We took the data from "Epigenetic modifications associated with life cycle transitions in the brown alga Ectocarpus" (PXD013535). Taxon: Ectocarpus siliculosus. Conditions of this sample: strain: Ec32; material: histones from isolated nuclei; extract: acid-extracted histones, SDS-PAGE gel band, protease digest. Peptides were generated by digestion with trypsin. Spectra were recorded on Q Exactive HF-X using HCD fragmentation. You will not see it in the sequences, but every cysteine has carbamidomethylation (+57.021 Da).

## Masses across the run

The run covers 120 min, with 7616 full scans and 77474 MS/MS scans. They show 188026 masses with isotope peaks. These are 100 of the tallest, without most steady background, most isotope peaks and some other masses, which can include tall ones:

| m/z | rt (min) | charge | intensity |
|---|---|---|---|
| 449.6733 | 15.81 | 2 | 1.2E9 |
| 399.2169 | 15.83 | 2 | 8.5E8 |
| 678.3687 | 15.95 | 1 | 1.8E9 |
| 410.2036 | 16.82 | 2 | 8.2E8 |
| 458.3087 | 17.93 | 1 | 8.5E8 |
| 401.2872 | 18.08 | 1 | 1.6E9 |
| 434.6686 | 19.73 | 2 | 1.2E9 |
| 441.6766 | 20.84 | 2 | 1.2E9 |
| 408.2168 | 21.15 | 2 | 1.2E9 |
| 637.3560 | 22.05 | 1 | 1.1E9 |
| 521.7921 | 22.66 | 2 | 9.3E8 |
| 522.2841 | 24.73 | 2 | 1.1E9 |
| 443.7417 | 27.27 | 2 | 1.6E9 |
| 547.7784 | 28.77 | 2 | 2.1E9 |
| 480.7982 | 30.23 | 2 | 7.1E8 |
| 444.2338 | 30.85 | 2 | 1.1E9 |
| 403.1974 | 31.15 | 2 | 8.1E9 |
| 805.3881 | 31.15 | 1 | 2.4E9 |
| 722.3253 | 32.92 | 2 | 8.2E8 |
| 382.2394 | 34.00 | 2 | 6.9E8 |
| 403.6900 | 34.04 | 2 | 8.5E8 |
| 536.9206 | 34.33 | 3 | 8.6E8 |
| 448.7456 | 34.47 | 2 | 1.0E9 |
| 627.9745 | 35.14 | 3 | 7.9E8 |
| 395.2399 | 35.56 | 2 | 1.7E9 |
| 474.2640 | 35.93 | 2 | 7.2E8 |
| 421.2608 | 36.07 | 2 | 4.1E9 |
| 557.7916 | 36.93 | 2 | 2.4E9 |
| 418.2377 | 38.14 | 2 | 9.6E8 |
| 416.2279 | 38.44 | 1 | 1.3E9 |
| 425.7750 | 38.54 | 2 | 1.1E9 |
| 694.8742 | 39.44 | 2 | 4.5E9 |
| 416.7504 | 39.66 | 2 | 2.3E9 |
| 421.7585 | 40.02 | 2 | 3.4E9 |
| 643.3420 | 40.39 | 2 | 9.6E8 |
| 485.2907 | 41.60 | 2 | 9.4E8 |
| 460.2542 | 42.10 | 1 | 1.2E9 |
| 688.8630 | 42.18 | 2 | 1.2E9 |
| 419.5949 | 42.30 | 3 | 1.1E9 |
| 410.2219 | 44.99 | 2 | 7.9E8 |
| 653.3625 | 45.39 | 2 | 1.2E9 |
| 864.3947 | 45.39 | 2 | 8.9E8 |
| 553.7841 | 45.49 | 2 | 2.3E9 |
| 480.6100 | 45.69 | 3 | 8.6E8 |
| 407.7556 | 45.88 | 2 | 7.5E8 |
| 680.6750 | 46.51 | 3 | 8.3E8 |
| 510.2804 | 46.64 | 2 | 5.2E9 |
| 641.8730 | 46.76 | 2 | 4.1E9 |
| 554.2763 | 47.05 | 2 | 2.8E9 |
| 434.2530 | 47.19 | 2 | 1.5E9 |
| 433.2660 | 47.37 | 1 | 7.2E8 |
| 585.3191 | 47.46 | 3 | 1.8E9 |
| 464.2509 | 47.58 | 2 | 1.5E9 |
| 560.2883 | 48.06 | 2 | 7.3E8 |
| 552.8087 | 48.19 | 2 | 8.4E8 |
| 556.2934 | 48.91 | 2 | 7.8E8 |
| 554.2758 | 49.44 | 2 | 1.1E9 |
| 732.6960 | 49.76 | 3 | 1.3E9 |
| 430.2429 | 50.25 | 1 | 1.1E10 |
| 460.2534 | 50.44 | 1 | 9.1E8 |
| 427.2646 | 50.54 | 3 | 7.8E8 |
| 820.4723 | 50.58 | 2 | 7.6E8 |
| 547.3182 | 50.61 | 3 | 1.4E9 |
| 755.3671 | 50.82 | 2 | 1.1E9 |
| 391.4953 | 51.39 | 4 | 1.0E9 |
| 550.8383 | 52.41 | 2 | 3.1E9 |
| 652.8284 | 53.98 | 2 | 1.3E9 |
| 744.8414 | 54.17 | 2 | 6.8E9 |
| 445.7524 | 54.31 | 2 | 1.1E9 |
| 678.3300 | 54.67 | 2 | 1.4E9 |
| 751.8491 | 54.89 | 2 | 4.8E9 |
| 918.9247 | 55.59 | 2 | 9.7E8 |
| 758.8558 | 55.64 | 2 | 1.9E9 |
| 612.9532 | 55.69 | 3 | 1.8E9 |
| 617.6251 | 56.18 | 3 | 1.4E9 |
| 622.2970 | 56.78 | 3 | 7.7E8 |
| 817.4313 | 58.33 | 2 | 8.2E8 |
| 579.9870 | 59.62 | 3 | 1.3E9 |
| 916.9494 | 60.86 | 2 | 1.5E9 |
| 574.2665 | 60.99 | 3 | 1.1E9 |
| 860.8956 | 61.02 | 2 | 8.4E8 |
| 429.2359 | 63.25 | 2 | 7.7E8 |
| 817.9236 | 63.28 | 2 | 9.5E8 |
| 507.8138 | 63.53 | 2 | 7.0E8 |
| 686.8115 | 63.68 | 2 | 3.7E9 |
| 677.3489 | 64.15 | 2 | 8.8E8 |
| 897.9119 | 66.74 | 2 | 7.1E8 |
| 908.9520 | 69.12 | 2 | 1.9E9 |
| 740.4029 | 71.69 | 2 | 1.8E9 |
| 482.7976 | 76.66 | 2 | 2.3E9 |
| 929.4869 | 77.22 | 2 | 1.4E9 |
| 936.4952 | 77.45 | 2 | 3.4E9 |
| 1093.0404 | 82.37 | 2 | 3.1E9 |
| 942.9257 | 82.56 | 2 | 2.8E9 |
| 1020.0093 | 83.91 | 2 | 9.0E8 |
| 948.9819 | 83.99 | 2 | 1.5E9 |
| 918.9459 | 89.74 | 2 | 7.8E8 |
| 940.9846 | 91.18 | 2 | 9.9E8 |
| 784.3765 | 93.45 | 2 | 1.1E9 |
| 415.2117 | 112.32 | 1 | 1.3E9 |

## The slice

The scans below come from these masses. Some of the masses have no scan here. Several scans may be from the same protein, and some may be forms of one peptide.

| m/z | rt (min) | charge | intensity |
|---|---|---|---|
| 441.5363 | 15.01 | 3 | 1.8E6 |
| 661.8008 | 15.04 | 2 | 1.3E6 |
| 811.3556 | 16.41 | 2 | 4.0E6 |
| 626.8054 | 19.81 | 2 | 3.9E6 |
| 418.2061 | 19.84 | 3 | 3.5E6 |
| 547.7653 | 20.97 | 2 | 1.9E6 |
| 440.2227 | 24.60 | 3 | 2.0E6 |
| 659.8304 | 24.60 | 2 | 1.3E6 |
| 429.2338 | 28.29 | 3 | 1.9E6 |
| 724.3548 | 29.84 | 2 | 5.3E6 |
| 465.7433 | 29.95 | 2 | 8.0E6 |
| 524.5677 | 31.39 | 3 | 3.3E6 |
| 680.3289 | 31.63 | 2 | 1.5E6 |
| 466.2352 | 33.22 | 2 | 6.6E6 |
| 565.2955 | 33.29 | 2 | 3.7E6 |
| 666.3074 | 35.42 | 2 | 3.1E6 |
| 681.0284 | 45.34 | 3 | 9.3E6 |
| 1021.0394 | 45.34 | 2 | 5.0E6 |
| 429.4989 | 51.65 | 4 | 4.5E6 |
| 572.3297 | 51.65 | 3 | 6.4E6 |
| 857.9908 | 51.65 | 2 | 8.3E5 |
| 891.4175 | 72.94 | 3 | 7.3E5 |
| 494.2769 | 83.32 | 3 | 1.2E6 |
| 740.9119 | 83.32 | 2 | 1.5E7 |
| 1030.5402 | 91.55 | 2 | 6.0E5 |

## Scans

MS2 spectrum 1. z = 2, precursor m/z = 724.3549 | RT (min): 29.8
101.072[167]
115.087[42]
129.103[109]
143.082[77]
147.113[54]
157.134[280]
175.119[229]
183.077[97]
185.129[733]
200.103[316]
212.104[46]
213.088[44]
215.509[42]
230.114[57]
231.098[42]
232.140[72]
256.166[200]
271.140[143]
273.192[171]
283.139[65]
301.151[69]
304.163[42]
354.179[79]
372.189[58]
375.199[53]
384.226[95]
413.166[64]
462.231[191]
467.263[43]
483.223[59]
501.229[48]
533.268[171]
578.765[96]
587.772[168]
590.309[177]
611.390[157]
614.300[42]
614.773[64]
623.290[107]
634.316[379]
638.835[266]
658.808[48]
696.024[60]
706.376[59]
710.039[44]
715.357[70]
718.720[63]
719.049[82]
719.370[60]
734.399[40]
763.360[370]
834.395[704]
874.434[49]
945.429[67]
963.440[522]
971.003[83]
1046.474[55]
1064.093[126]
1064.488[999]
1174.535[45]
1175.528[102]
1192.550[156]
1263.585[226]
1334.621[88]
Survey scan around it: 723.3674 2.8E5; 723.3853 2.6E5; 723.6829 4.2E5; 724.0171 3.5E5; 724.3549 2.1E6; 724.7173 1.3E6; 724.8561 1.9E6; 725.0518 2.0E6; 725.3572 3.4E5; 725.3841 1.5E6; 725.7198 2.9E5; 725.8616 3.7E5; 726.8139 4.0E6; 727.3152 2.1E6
Identified fragments:
mz,ion
175.119,y1
304.163,y2
375.199,y3
462.231,y4
533.268,y5
634.316,y6
763.360,y7
834.395,y8
963.440,y9
1064.488,y10
1192.550,y11
1263.585,y12
1334.621,y13
185.129,b2
256.166,b3
384.226,b4
945.429,y9-H2O
1046.474,y10-H2O
1174.535,y11-H2O
1175.528,y11-NH3
587.772,y11-H2O 2+
623.290,y12-H2O 2+
658.808,y13-H2O 2+
467.263,b5-H2O
157.134,a2
715.357,parent-H2O 2+
115.087,int AA-CO
143.082,int AA
200.103,int AQ
212.104,int QT-H2O
213.088,int TE-H2O
230.114,int QT
231.098,int TE
271.140,int AAQ
283.139,int AQT-H2O
301.151,int AQT
372.189,int AAQT
101.072,Q immonium
Putative peptide: IAAQTEAETASAER, almost certain

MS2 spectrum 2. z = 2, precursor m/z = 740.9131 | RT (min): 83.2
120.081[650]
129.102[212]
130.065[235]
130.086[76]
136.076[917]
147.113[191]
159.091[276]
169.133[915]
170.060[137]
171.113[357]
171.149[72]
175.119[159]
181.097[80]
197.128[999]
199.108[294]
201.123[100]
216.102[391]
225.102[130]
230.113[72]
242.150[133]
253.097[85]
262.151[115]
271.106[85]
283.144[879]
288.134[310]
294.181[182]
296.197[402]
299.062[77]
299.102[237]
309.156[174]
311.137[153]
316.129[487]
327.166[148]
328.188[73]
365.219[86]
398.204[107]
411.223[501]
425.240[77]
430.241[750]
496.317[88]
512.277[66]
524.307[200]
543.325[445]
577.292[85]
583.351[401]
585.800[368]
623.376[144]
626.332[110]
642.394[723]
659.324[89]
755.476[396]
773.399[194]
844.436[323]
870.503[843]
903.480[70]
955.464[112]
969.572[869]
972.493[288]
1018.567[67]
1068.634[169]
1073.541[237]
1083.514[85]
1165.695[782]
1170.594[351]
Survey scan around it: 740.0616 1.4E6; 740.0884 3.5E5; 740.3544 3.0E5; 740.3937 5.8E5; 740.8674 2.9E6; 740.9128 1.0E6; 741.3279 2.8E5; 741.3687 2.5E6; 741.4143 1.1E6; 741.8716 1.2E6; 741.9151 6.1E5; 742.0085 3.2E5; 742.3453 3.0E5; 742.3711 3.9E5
Identified fragments:
mz,ion
175.119,y1
262.151,y2
430.241,y4
543.325,y5
642.394,y6
755.476,y7
870.503,y8
969.572,y9
1068.634,y10
1165.695,y11
583.351,y11 2+
316.129,b2
288.134,a2
296.197,int PVV
328.188,int VDI
411.223,int PVVD
425.240,int EPVV
524.307,int PVVDI
623.376,int PVVDIV
159.091,W immonium
Putative peptide: WEPVVDIVIPASR, almost certain
Further peaks fit a co-eluting peptide: YFPTQAFNFAFK [z=2] - y1 147.113, y2 294.181, b2 311.137, y3 365.219, y5 626.332, y6 773.399, y7 844.436, y8 972.493, y9 1073.541, y10 1170.594

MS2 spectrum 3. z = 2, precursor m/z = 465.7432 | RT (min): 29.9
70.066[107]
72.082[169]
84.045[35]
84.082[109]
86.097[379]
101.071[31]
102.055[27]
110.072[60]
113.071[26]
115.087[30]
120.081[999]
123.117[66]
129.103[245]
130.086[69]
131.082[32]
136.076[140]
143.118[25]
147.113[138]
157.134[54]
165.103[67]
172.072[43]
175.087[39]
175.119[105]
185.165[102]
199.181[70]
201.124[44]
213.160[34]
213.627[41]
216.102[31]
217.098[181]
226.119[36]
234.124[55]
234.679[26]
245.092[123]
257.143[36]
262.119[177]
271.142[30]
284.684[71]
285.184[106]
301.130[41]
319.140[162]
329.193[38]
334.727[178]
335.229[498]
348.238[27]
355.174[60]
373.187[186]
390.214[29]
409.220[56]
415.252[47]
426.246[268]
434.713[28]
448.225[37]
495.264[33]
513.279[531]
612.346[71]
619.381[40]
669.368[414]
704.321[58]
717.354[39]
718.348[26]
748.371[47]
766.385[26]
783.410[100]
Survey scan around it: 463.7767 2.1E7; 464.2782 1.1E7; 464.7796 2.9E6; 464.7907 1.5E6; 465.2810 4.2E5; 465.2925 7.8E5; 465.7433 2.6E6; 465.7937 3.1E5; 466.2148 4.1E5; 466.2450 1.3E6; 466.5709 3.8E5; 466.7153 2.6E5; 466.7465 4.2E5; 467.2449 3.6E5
Identified fragments:
mz,ion
175.119,y1
329.193,y3
426.246,y4
213.627,y4 2+
513.279,y5
257.143,y5 2+
612.346,y6
669.368,y7
783.410,y8
262.119,b2
319.140,b3
409.220,y4-NH3
495.264,y5-H2O
766.385,y8-NH3
245.092,b2-NH3
301.130,b3-H2O
234.124,a2
172.072,int NG
271.142,int NGV
70.066,P immonium
72.082,V immonium
120.081,F immonium
Putative peptide: FNGVSPGPR, almost certain

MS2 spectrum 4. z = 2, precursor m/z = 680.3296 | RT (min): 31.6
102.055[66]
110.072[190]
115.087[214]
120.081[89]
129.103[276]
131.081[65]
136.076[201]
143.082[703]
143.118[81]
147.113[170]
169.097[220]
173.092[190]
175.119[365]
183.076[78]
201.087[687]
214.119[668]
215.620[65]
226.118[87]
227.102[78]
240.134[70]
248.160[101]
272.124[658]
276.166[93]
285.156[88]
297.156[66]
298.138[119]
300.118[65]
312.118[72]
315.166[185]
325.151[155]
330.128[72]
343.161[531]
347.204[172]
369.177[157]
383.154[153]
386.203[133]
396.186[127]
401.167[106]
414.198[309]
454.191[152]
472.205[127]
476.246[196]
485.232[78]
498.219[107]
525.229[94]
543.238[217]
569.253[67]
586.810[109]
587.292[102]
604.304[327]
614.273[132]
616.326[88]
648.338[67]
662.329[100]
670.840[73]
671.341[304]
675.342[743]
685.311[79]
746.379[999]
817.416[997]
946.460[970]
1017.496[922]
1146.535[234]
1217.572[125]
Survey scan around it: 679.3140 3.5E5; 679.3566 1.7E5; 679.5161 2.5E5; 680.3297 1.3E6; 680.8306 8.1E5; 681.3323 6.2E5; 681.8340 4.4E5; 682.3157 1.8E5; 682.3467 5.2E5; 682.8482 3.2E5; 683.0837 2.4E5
Identified fragments:
mz,ion
175.119,y1
276.166,y2
347.204,y3
476.246,y4
604.304,y5
675.342,y6
746.379,y7
817.416,y8
946.460,y9
1017.496,y10
1146.535,y11
1217.572,y12
143.082,b2
214.119,b3
343.161,b4
414.198,b5
543.238,b6
614.273,b7
685.311,b8
325.151,b4-H2O
396.186,b5-H2O
525.229,b6-H2O
115.087,a2
315.166,a4
386.203,a5
173.092,int AT
183.076,int AE-H2O
201.087,int AE
272.124,int AAE
312.118,int EAE-H2O
330.128,int EAE
401.167,int AEAE
102.055,E immonium
Putative peptide: AAAEAEAAAQEATR, almost certain

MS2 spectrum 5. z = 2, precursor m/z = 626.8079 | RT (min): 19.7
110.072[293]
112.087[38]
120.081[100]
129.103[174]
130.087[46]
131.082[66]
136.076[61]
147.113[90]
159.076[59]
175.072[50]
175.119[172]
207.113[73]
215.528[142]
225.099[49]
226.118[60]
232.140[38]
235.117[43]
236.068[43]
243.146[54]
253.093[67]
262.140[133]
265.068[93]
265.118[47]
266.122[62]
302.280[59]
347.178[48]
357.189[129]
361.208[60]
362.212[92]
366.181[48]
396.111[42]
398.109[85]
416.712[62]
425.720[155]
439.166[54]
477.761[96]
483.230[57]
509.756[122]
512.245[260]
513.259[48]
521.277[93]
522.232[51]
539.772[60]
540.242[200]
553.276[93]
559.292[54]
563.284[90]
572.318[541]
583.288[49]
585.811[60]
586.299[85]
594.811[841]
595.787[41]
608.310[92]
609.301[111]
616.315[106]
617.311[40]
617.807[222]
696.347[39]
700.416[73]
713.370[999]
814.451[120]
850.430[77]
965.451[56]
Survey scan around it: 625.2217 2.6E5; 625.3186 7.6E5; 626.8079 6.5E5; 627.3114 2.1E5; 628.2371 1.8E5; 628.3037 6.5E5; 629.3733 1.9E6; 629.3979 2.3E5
Identified fragments:
mz,ion
175.119,y1
232.140,y2
559.292,y5
616.315,y6
713.370,y7
357.189,y7 2+
850.430,y8
425.720,y8 2+
965.451,y9
483.230,y9 2+
539.772,y10 2+
583.288,y11 2+
175.072,b2
540.242,b5
696.347,y7-NH3
522.232,b5-H2O
512.245,a5
617.807,parent-H2O 2+
226.118,int PGA
110.072,H immonium
112.087,R-NH3 immonium
Putative peptide: SSLDHPGAQQGR, almost certain

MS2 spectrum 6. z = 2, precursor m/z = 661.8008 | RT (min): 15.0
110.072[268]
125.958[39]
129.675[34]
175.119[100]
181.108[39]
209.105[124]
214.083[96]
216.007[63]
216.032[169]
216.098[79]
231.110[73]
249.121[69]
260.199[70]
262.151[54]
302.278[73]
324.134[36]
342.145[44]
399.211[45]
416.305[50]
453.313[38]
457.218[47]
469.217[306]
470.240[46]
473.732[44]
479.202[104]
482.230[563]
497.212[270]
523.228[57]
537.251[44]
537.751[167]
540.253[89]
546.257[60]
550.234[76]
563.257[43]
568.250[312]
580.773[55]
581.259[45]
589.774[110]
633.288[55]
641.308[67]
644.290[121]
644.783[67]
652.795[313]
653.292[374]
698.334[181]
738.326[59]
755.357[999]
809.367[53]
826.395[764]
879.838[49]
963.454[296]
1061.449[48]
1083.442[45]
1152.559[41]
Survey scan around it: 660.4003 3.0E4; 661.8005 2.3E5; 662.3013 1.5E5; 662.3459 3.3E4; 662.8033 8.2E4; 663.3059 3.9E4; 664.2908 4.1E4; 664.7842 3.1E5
Identified fragments:
mz,ion
175.119,y1
262.151,y2
399.211,y3
641.308,y7
698.334,y8
755.357,y9
826.395,y10
963.454,y11
482.230,y11 2+
546.257,y12 2+
589.774,y13 2+
633.288,y14 2+
497.212,b5
568.250,b6
1061.449,b13
738.326,y9-NH3
809.367,y10-NH3
537.251,y12-H2O 2+
537.751,y12-NH3 2+
580.773,y13-H2O 2+
581.259,y13-NH3 2+
214.083,b3-H2O
342.145,b4-H2O
479.202,b5-H2O
550.234,b6-H2O
469.217,a5
540.253,a6
652.795,parent-H2O 2+
653.292,parent-NH3 2+
181.108,int HA-CO
209.105,int HA
216.098,int SQ
110.072,H immonium
Putative peptide: GSSQHAGGGGGAHSR, almost certain

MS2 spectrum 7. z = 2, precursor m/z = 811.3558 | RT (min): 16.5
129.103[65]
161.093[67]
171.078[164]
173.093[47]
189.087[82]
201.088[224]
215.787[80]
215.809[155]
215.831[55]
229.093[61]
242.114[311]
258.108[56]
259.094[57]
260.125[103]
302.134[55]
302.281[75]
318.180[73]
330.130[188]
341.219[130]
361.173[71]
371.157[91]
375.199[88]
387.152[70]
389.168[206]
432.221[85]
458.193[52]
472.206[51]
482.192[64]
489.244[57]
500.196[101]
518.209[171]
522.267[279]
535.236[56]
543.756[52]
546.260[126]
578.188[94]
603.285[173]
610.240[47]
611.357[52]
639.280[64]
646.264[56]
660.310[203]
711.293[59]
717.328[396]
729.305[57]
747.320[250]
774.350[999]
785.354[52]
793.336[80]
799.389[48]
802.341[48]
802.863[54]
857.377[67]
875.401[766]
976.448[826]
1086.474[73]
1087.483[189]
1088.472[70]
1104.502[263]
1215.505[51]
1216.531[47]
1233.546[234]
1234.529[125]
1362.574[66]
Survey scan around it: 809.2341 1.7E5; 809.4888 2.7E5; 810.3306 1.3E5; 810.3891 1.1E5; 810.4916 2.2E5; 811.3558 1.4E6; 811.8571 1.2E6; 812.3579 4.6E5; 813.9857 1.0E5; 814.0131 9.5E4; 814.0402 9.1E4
Identified fragments:
mz,ion
318.180,y4
375.199,y5
432.221,y6
489.244,y7
546.260,y8
603.285,y9
660.310,y10
717.328,y11
774.350,y12
875.401,y13
976.448,y14
1104.502,y15
1233.546,y16
1362.574,y17
189.087,b2
260.125,b3
389.168,b4
518.209,b5
646.264,b6
747.320,b7
129.103,y1-H2O
857.377,y13-H2O
1087.483,y15-NH3
543.756,y15-H2O 2+
1216.531,y16-NH3
171.078,b2-H2O
242.114,b3-H2O
371.157,b4-H2O
500.196,b5-H2O
729.305,b7-H2O
161.093,a2
361.173,a4
802.341,parent-H2O 2+
173.093,int TA
201.088,int AE
229.093,int GGGG
258.108,int EQ
259.094,int EE
302.134,int TAE
330.130,int AEE
387.152,int EEQ
Putative peptide: STAEEQTTGGGGGGGGGGGK, almost certain

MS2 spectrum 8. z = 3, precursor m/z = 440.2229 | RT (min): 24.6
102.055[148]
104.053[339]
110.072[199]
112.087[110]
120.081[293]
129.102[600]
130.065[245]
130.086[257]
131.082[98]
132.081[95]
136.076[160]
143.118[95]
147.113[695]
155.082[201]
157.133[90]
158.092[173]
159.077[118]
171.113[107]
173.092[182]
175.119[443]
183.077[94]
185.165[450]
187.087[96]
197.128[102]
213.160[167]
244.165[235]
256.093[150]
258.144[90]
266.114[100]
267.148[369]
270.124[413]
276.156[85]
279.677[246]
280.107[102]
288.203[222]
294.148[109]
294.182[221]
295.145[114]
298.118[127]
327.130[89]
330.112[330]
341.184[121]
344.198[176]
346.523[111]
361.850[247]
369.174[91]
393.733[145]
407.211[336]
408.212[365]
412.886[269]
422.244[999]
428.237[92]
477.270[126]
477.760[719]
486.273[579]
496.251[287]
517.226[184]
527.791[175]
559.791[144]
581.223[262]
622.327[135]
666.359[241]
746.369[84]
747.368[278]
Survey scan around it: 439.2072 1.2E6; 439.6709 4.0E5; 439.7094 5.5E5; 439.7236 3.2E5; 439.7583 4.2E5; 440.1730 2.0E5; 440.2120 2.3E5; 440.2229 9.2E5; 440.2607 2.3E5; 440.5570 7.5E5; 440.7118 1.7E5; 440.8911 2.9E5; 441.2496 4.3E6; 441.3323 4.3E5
Identified fragments:
mz,ion
175.119,y1
279.677,y5 2+
344.198,y6 2+
393.733,y7 2+
422.244,y8 2+
486.273,y9 2+
559.791,y10 2+
158.092,y1-NH3
428.237,y4-NH3
477.270,y9-H2O 2+
477.760,y9-NH3 2+
527.791,y10-CH4SO 2+
183.077,b2-H2O
330.112,b3-H2O
102.055,a1
173.092,a2
104.053,M immonium
112.087,R-NH3 immonium
Putative peptide: EAM[Oxidation]QGVELGGRR, almost certain

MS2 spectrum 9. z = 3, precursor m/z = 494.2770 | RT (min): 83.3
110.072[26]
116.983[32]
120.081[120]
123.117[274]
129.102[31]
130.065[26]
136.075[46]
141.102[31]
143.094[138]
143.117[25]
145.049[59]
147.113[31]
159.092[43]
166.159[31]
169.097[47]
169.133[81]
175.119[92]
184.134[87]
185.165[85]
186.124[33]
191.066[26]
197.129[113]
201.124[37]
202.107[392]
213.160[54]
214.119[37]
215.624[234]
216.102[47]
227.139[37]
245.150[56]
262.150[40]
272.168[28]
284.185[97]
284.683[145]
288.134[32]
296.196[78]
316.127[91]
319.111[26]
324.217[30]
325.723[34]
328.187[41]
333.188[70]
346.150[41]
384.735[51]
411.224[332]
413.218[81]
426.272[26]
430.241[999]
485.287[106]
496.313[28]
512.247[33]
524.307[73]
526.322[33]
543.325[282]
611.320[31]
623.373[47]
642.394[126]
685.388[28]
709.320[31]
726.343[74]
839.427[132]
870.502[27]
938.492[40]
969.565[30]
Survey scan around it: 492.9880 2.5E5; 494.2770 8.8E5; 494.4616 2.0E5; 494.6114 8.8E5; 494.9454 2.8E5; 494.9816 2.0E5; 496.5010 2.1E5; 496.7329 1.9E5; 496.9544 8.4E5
The same neutral mass as scan 2, in a different charge state and at about the same time. The peaks in common include scan 2's b2, y1, y2, y4, y5, y6, y8 and y9.
Identified fragments:
mz,ion
175.119,y1
262.150,y2
333.188,y3
430.241,y4
215.624,y4 2+
543.325,y5
272.168,y5 2+
642.394,y6
870.502,y8
969.565,y9
485.287,y9 2+
316.127,b2
512.247,b4
611.320,b5
726.343,b6
839.427,b7
938.492,b8
413.218,y4-NH3
288.134,a2
141.102,int PA-CO
169.097,int PA
169.133,int PV-CO
185.165,int IV-CO
197.129,int PV
213.160,int IV
296.196,int PVV
328.187,int VDI
411.224,int PVVD
524.307,int PVVDI
623.373,int PVVDIV
159.092,W immonium
Putative peptide: WEPVVDIVIPASR, almost certain

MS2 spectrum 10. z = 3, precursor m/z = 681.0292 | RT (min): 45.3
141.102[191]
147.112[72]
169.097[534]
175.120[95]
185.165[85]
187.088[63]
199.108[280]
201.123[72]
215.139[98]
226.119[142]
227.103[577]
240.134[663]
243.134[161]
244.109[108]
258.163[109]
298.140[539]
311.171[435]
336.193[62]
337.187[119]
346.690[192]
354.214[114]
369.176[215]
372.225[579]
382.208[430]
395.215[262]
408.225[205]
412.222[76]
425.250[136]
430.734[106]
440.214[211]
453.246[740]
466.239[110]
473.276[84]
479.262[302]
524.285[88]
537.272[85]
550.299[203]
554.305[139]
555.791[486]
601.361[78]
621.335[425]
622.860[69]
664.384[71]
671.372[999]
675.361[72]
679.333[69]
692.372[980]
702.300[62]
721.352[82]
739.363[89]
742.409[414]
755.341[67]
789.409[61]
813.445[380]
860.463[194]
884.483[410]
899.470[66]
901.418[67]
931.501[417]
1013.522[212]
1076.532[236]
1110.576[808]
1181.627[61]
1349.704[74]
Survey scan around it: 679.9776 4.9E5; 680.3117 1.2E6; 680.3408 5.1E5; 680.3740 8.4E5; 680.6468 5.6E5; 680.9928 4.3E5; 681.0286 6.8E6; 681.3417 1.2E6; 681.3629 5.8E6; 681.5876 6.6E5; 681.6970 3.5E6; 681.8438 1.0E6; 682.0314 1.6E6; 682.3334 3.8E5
Identified fragments:
mz,ion
147.112,y1
372.225,y3
473.276,y4
671.372,y6
336.193,y6 2+
742.409,y7
813.445,y8
884.483,y9
1013.522,y10
1110.576,y11
555.791,y11 2+
1349.704,y14
675.361,y14 2+
169.097,b2
240.134,b3
311.171,b4
382.208,b5
453.246,b6
550.299,b7
621.335,b8
692.372,b9
860.463,b11
931.501,b12
354.214,y3-H2O
141.102,a2
425.250,a6
199.108,int PT
226.119,int PQ
227.103,int PE
298.140,int APE
337.187,int PAAP
369.176,int AAPE
408.225,int PAAPA
440.214,int PEAAA
479.262,int PAAPAA
Putative peptide: PAAAAAPAAPAAPEAAAPTTPQK, highly likely

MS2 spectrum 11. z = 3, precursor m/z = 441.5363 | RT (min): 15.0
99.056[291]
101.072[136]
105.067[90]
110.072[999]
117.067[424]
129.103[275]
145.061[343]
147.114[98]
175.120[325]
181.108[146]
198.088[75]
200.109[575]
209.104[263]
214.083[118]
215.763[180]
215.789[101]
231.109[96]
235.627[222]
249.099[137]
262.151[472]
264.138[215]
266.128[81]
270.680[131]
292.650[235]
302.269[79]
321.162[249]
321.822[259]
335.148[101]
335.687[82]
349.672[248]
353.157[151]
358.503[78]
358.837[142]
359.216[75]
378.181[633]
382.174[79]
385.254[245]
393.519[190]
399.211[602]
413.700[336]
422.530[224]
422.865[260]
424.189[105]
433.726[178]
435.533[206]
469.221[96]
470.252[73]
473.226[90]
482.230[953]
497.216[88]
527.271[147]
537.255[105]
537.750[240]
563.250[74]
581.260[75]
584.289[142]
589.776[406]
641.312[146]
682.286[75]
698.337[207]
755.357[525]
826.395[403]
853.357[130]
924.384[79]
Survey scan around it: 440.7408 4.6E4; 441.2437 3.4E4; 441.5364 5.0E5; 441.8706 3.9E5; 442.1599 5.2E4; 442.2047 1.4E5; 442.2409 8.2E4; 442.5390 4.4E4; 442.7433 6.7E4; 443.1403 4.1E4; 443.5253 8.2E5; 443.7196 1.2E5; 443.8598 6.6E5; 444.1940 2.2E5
The same neutral mass as scan 6, at another charge and at about the same time. Recurring here: that scan's y2, y3, y7, y8, y9, y10, y11 2+ and y13 2+.
Identified fragments:
mz,ion
175.120,y1
262.151,y2
399.211,y3
200.109,y3 2+
470.252,y4
235.627,y4 2+
527.271,y5
264.138,y5 2+
584.289,y6
292.650,y6 2+
641.312,y7
321.162,y7 2+
698.337,y8
349.672,y8 2+
755.357,y9
378.181,y9 2+
826.395,y10
413.700,y10 2+
482.230,y11 2+
589.776,y13 2+
393.519,y13 3+
422.530,y14 3+
145.061,b2
497.216,b5
682.286,b8
853.357,b11
924.384,b12
473.226,y11-H2O 2+
537.255,y12-H2O 2+
537.750,y12-NH3 2+
581.260,y13-NH3 2+
214.083,b3-H2O
117.067,a2
469.221,a5
435.533,parent-H2O 3+
181.108,int HA-CO
209.104,int HA
266.128,int QH
335.148,int SQH-H2O
353.157,int SQH
101.072,Q immonium
110.072,H immonium
422.865,y14 3+ isotope
Putative peptide: GSSQHAGGGGGAHSR, almost certain

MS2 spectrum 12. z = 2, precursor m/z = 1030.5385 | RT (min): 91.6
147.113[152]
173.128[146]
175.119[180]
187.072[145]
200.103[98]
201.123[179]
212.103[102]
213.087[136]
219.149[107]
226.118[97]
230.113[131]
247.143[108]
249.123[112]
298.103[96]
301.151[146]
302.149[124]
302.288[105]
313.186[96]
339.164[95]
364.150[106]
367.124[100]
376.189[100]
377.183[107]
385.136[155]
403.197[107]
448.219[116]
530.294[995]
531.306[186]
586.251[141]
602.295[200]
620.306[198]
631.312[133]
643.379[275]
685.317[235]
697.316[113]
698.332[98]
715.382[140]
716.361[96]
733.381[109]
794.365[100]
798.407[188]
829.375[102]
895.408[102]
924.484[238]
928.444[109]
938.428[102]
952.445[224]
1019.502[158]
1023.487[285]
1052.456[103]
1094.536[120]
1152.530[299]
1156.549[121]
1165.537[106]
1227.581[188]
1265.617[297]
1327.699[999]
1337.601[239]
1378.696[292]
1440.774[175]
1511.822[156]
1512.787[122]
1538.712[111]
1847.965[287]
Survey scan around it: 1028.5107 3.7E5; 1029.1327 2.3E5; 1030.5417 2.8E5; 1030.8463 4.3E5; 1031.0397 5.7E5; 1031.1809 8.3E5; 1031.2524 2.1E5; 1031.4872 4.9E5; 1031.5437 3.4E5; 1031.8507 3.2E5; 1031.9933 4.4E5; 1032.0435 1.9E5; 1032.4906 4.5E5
Identified fragments:
mz,ion
147.113,y1
530.294,y6
643.379,y7
1327.699,y13
1440.774,y14
1511.822,y15
620.306,b6
733.381,b7
302.149,b3-H2O
403.197,b4-H2O
602.295,b6-H2O
715.382,b7-H2O
716.361,b7-NH3
928.444,b9-NH3
1512.787,b14-H2O
200.103,int AGA
226.118,int PAG
301.151,int TQA
313.186,int QAL
377.183,int FTQ
448.219,int FTQA
586.251,int PDMLE
Putative peptide: ATFTQALPDMLEVLPAGASK, highly likely
Further peaks fit a co-eluting peptide: EGESIQAALDAASPGTTILIEAGTYHEAFK [z=3] - b2 187.072, y9 1023.487, y10 1152.530, b12 1156.549, y11 1265.617, y12 1378.696, y17 1847.965

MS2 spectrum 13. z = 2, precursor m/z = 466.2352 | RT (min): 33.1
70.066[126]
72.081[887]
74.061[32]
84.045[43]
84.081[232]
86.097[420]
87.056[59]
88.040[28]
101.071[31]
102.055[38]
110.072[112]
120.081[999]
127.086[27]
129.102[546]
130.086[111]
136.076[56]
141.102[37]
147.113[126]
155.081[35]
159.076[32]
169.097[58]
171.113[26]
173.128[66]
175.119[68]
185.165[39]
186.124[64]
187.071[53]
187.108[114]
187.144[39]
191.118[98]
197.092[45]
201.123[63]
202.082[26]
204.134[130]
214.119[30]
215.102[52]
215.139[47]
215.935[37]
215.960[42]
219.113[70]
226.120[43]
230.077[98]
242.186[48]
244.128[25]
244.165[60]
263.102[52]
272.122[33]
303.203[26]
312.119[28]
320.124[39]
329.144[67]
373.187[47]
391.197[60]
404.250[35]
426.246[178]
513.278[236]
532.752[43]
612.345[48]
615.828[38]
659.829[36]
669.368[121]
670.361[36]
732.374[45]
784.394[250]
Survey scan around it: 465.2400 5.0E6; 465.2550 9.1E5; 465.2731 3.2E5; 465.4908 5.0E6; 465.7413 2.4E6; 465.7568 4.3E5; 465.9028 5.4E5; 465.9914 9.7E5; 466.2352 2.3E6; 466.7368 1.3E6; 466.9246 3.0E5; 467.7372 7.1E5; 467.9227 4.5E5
Against scan 3, the neutral mass is about 0.98 Da heavier. Recurring here: scan 3's y1, y4, y5, y6 and y7. Moved by the same mass: that scan's b2 to 263.102, b3 to 320.124, y8 to 784.394.
Identified fragments:
mz,ion
175.119,y1
426.246,y4
513.278,y5
612.345,y6
669.368,y7
784.394,y8
263.102,b2
320.124,b3
127.086,int PG-CO
155.081,int PG
169.097,int VS-H2O
187.108,int VS
226.120,int GVS-H2O
244.128,int GVS
272.122,int N[Deamidated]GV
70.066,P immonium
72.081,V immonium
120.081,F immonium
Putative peptide: FN[Deamidated]GVSPGPR, almost certain

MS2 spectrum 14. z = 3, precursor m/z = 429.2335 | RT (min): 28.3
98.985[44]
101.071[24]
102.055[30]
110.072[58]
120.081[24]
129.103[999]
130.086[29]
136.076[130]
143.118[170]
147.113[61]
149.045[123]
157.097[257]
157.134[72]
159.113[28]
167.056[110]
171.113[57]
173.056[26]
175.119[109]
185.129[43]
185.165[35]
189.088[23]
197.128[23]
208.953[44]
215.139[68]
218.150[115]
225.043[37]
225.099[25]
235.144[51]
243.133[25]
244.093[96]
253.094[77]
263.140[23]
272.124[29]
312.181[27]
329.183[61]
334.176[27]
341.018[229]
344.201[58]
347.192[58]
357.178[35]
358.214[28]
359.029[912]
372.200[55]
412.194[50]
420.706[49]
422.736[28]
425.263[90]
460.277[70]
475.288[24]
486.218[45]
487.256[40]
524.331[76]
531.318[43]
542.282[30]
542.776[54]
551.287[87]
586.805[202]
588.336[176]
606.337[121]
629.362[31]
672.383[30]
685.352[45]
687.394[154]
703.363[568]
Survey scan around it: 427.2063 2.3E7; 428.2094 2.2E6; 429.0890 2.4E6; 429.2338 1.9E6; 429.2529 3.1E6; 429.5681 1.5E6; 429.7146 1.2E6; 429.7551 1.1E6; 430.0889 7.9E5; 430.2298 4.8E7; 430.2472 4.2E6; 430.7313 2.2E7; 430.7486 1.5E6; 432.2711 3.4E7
Identified fragments:
mz,ion
175.119,y1
358.214,y6 2+
422.736,y7 2+
487.256,y8 2+
551.287,y9 2+
586.805,y10 2+
185.129,b2
542.282,y9-H2O 2+
542.776,y9-NH3 2+
157.134,a2
101.071,Q immonium
102.055,E immonium
Putative peptide: IAQEEAELARR, highly likely

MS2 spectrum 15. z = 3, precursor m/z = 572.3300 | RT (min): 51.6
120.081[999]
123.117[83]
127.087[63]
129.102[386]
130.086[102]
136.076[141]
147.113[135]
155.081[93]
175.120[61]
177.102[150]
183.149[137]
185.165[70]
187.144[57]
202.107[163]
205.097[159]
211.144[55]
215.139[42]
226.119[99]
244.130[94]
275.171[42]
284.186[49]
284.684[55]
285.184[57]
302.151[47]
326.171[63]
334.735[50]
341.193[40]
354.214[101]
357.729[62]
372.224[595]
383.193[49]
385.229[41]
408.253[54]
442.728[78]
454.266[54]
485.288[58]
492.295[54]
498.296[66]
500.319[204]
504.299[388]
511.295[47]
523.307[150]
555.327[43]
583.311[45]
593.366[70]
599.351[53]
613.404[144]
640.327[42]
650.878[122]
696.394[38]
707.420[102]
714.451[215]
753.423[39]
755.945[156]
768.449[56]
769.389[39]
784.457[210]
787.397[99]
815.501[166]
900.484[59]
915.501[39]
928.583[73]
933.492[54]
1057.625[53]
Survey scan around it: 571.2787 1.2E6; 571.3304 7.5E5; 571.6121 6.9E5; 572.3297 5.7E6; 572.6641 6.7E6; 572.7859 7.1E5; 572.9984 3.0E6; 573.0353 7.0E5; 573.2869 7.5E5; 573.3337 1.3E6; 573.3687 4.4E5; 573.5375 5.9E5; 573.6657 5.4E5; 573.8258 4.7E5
Identified fragments:
mz,ion
147.113,y1
275.171,y3
372.224,y4
500.319,y5
613.404,y6
714.451,y7
357.729,y7 2+
815.501,y8
408.253,y8 2+
928.583,y9
1057.625,y10
593.366,y11 2+
650.878,y12 2+
707.420,y13 2+
755.945,y14 2+
504.299,y14 3+
784.457,y15 2+
523.307,y15 3+
205.097,b2
302.151,b3
787.397,b7
900.484,b8
129.102,y1-H2O
130.086,y1-NH3
354.214,y4-H2O
769.389,b7-H2O
177.102,a2
127.087,int GP-CO
155.081,int GP
183.149,int PL-CO
187.144,int LT-CO
211.144,int PL
215.139,int LT
226.119,int PGA
244.130,int DK
326.171,int PLD
383.193,int GPLD
454.266,int PLDK
583.311,int PLDKE
696.394,int PLDKEL
120.081,F immonium
Putative peptide: FGPLDKELTTIKPGAK, almost certain

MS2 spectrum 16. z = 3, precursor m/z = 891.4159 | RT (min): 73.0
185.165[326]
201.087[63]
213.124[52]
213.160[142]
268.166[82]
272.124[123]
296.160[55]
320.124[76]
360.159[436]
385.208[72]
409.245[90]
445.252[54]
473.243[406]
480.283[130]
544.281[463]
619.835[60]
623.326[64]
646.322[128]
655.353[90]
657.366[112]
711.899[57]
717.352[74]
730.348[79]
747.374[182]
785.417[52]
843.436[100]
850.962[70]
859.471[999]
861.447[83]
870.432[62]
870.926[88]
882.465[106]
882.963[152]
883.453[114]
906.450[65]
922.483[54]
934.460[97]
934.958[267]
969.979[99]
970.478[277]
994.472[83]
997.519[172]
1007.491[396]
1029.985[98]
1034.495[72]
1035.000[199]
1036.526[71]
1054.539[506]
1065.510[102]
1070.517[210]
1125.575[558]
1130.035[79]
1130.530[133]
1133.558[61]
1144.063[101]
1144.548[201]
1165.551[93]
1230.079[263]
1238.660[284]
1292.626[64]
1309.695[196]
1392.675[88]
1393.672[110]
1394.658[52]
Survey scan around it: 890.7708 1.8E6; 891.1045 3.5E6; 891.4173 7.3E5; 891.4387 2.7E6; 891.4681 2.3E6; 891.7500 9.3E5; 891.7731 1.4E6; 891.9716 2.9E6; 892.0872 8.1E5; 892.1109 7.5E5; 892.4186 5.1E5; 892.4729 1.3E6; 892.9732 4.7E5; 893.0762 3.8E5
Identified fragments:
mz,ion
646.322,y6
717.352,y7
994.472,y19 2+
1029.985,y20 2+
1065.510,y21 2+
1130.035,y22 2+
1165.551,y23 2+
1230.079,y24 2+
1130.530,y22 2+ isotope
Putative peptide: AAAEAEAAAQEATREAEADVAAAEEAR, highly likely
Further peaks fit a co-eluting peptide: IVGDFAEAGASFITFHPEASPHVDR [z=3] - b2 213.160, b4 385.208, y5 623.326, y9 1007.491, y10 1144.548, y12 1392.675

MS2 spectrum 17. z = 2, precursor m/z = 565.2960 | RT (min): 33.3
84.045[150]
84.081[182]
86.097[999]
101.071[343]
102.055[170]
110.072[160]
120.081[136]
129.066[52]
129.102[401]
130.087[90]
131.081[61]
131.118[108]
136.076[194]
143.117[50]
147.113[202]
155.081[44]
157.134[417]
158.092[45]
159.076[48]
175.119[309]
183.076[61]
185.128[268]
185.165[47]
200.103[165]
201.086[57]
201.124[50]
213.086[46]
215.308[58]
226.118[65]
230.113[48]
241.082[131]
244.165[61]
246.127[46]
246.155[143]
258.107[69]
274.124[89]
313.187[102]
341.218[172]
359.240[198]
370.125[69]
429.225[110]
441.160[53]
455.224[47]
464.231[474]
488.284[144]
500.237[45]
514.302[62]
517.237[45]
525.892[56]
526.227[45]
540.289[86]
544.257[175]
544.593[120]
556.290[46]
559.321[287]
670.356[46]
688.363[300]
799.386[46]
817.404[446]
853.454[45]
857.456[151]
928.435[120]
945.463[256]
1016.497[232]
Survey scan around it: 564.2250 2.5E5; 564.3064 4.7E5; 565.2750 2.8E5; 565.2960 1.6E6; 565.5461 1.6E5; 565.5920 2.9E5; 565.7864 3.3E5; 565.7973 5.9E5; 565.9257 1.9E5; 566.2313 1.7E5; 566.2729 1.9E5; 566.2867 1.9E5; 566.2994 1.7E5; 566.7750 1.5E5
Identified fragments:
mz,ion
175.119,y1
246.155,y2
359.240,y3
488.284,y4
559.321,y5
688.363,y6
817.404,y7
945.463,y8
1016.497,y9
185.128,b2
313.187,b3
158.092,y1-NH3
670.356,y6-H2O
928.435,y8-NH3
464.231,y8-H2O 2+
500.237,y9-NH3 2+
157.134,a2
556.290,parent-H2O 2+
183.076,int EA-H2O
200.103,int AQ
201.086,int EA
230.113,int QE-CO
258.107,int QE
84.045,E-H2O immonium
86.097,L/I immonium
101.071,Q immonium
102.055,E immonium
Putative peptide: IAQEEAELAR, almost certain

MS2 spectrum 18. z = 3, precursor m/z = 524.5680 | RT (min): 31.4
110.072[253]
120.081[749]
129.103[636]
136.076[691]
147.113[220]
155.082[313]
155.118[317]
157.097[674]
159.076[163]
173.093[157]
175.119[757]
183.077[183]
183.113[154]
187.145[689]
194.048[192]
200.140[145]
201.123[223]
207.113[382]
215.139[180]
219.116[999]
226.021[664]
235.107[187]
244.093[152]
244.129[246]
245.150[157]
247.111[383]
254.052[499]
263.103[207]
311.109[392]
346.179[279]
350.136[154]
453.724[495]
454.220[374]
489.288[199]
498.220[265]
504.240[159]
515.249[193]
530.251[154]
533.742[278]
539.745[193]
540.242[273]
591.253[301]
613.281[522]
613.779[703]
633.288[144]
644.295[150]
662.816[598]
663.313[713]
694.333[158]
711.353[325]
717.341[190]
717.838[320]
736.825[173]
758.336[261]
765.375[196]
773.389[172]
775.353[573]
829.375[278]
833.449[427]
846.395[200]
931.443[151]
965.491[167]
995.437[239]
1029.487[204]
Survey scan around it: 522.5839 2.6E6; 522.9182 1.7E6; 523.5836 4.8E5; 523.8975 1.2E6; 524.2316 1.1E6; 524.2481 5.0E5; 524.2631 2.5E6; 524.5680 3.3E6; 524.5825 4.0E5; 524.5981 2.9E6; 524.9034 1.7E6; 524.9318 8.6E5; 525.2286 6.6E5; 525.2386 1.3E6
Identified fragments:
mz,ion
175.119,y1
504.240,y4
633.288,y5
775.353,y7
846.395,y8
758.336,y7-NH3
829.375,y8-NH3
183.077,b2-H2O
173.093,a2
110.072,H immonium
Putative peptide: EAEDAAHAAAEEAER isolated at M+2, more likely than not

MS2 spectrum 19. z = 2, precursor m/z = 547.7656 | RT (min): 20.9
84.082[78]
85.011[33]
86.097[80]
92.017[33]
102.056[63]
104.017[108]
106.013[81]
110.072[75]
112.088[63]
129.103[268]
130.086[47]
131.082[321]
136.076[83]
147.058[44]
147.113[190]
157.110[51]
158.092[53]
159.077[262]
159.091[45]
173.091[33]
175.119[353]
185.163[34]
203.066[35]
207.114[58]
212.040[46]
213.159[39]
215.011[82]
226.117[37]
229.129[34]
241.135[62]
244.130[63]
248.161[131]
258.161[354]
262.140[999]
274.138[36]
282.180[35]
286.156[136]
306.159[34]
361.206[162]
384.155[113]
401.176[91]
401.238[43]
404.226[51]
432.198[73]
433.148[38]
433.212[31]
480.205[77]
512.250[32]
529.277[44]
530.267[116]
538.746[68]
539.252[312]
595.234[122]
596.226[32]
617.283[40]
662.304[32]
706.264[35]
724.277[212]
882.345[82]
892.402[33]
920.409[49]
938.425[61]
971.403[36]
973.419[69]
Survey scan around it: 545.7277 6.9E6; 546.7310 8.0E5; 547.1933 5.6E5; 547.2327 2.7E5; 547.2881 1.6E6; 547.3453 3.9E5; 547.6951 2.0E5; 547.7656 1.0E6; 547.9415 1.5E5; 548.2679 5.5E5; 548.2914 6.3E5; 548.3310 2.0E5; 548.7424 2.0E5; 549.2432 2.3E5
Identified fragments:
mz,ion
175.119,y1
404.226,y4
662.304,y6
938.425,y8
433.212,b3
920.409,b8
157.110,y1-H2O
158.092,y1-NH3
229.129,y2-NH3
539.252,parent-NH3 2+
102.056,E immonium
112.088,R-NH3 immonium
Putative peptide: RFEEEASAR, highly likely

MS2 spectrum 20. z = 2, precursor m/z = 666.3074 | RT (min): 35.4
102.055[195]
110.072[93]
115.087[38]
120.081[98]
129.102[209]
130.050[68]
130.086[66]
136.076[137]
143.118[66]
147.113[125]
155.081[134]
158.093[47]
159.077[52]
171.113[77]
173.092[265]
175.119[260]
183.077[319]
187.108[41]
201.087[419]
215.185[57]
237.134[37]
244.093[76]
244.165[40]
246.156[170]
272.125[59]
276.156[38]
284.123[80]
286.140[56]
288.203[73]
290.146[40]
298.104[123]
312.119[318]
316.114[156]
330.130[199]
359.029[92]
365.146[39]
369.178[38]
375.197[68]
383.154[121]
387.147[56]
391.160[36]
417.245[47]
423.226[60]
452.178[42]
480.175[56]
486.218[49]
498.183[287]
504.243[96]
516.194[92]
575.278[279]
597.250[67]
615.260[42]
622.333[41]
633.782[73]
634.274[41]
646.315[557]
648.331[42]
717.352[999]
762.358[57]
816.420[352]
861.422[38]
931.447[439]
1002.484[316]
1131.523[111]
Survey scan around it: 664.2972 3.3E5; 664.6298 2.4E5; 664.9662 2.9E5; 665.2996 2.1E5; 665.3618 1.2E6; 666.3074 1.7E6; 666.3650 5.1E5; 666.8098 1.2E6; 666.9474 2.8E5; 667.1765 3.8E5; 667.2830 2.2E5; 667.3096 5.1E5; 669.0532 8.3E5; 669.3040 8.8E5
Identified fragments:
mz,ion
175.119,y1
246.156,y2
375.197,y3
504.243,y4
575.278,y5
646.315,y6
717.352,y7
816.420,y8
931.447,y9
1002.484,y10
1131.523,y11
201.087,b2
330.130,b3
516.194,b5
615.260,b6
158.093,y1-NH3
183.077,b2-H2O
312.119,b3-H2O
383.154,b4-H2O
498.183,b5-H2O
597.250,b6-H2O
102.055,a1
173.092,a2
143.118,int VA-CO
171.113,int VA
272.125,int AEA
286.140,int ADV
298.104,int EAD-H2O
316.114,int EAD
Putative peptide: EAEADVAAAEEAR, almost certain

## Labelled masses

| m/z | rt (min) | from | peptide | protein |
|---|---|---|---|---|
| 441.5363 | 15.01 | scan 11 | GSSQHAGGGGGAHSR | Poly(A) binding protein, cytoplasmic 4-like (D7FNP3) |
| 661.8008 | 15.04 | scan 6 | GSSQHAGGGGGAHSR | Poly(A) binding protein, cytoplasmic 4-like (D7FNP3) |
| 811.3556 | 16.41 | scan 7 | STAEEQTTGGGGGGGGGGGK | Poly(A) binding protein, cytoplasmic 4-like (D7FNP3) |
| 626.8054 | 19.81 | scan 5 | SSLDHPGAQQGR | Poly(A) binding protein, cytoplasmic 4-like (D7FNP3) |
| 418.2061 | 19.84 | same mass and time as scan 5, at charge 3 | SSLDHPGAQQGR | Poly(A) binding protein, cytoplasmic 4-like (D7FNP3) |
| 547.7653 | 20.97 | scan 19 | RFEEEASAR | Uncharacterized protein (D8LJL6) |
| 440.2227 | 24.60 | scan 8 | EAM[Oxidation]QGVELGGRR | Poly(A) binding protein, cytoplasmic 4-like (D7FNP3) |
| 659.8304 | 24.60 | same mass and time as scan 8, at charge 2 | EAM[Oxidation]QGVELGGRR | Poly(A) binding protein, cytoplasmic 4-like (D7FNP3) |
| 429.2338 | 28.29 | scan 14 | IAQEEAELARR | Uncharacterized protein (D8LJL6) |
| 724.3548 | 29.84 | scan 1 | IAAQTEAETASAER | Uncharacterized protein (D8LJL6) |
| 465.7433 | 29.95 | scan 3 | FNGVSPGPR | Poly(A) binding protein, cytoplasmic 4-like (D7FNP3) |
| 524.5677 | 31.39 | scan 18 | EAEDAAHAAAEEAER isolated at M+2 (uncertain) | Uncharacterized protein (D8LJL6), if the peptide is right |
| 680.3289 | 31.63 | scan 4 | AAAEAEAAAQEATR | Uncharacterized protein (D8LJL6) |
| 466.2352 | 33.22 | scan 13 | FN[Deamidated]GVSPGPR | Poly(A) binding protein, cytoplasmic 4-like (D7FNP3) |
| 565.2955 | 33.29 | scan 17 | IAQEEAELAR | Uncharacterized protein (D8LJL6) |
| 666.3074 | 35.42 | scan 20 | EAEADVAAAEEAR | Uncharacterized protein (D8LJL6) |
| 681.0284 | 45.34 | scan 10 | PAAAAAPAAPAAPEAAAPTTPQK | Uncharacterized protein (D7FWQ9) |
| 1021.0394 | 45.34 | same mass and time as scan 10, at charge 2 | PAAAAAPAAPAAPEAAAPTTPQK | Uncharacterized protein (D7FWQ9) |
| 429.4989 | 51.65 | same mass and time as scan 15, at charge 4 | FGPLDKELTTIKPGAK | Poly(A) binding protein, cytoplasmic 4-like (D7FNP3) |
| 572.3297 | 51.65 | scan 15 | FGPLDKELTTIKPGAK | Poly(A) binding protein, cytoplasmic 4-like (D7FNP3) |
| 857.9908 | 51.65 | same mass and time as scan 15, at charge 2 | FGPLDKELTTIKPGAK | Poly(A) binding protein, cytoplasmic 4-like (D7FNP3) |
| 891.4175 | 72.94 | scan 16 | AAAEAEAAAQEATREAEADVAAAEEAR | Uncharacterized protein (D8LJL6) |
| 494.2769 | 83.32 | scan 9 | WEPVVDIVIPASR | Poly(A) binding protein, cytoplasmic 4-like (D7FNP3) |
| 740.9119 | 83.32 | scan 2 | WEPVVDIVIPASR | Poly(A) binding protein, cytoplasmic 4-like (D7FNP3) |
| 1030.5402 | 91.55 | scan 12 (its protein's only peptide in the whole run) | ATFTQALPDMLEVLPAGASK | Haloacid dehalogenase-like hydrolase (D8LI88) (rests on one peptide) |

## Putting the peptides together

- Scans 1, 4, 14, 16, 17, 19 and 20: 7 peptides of Uncharacterized protein (Esi_0026_0095, D8LJL6). These scans cover residues 56-96, 122-130 and 170-180 of its 331 residues. Scan 18 may belong here too.
- Scans 2, 3, 5, 6, 7, 8, 9, 11, 13 and 15: 7 peptides of Poly(A) binding protein, cytoplasmic 4-like (Esi_0018_0154, D7FNP3). These scans cover residues 264-275, 309-324, 378-397, 407-421, 458-479 and 576-587 of its 648 residues.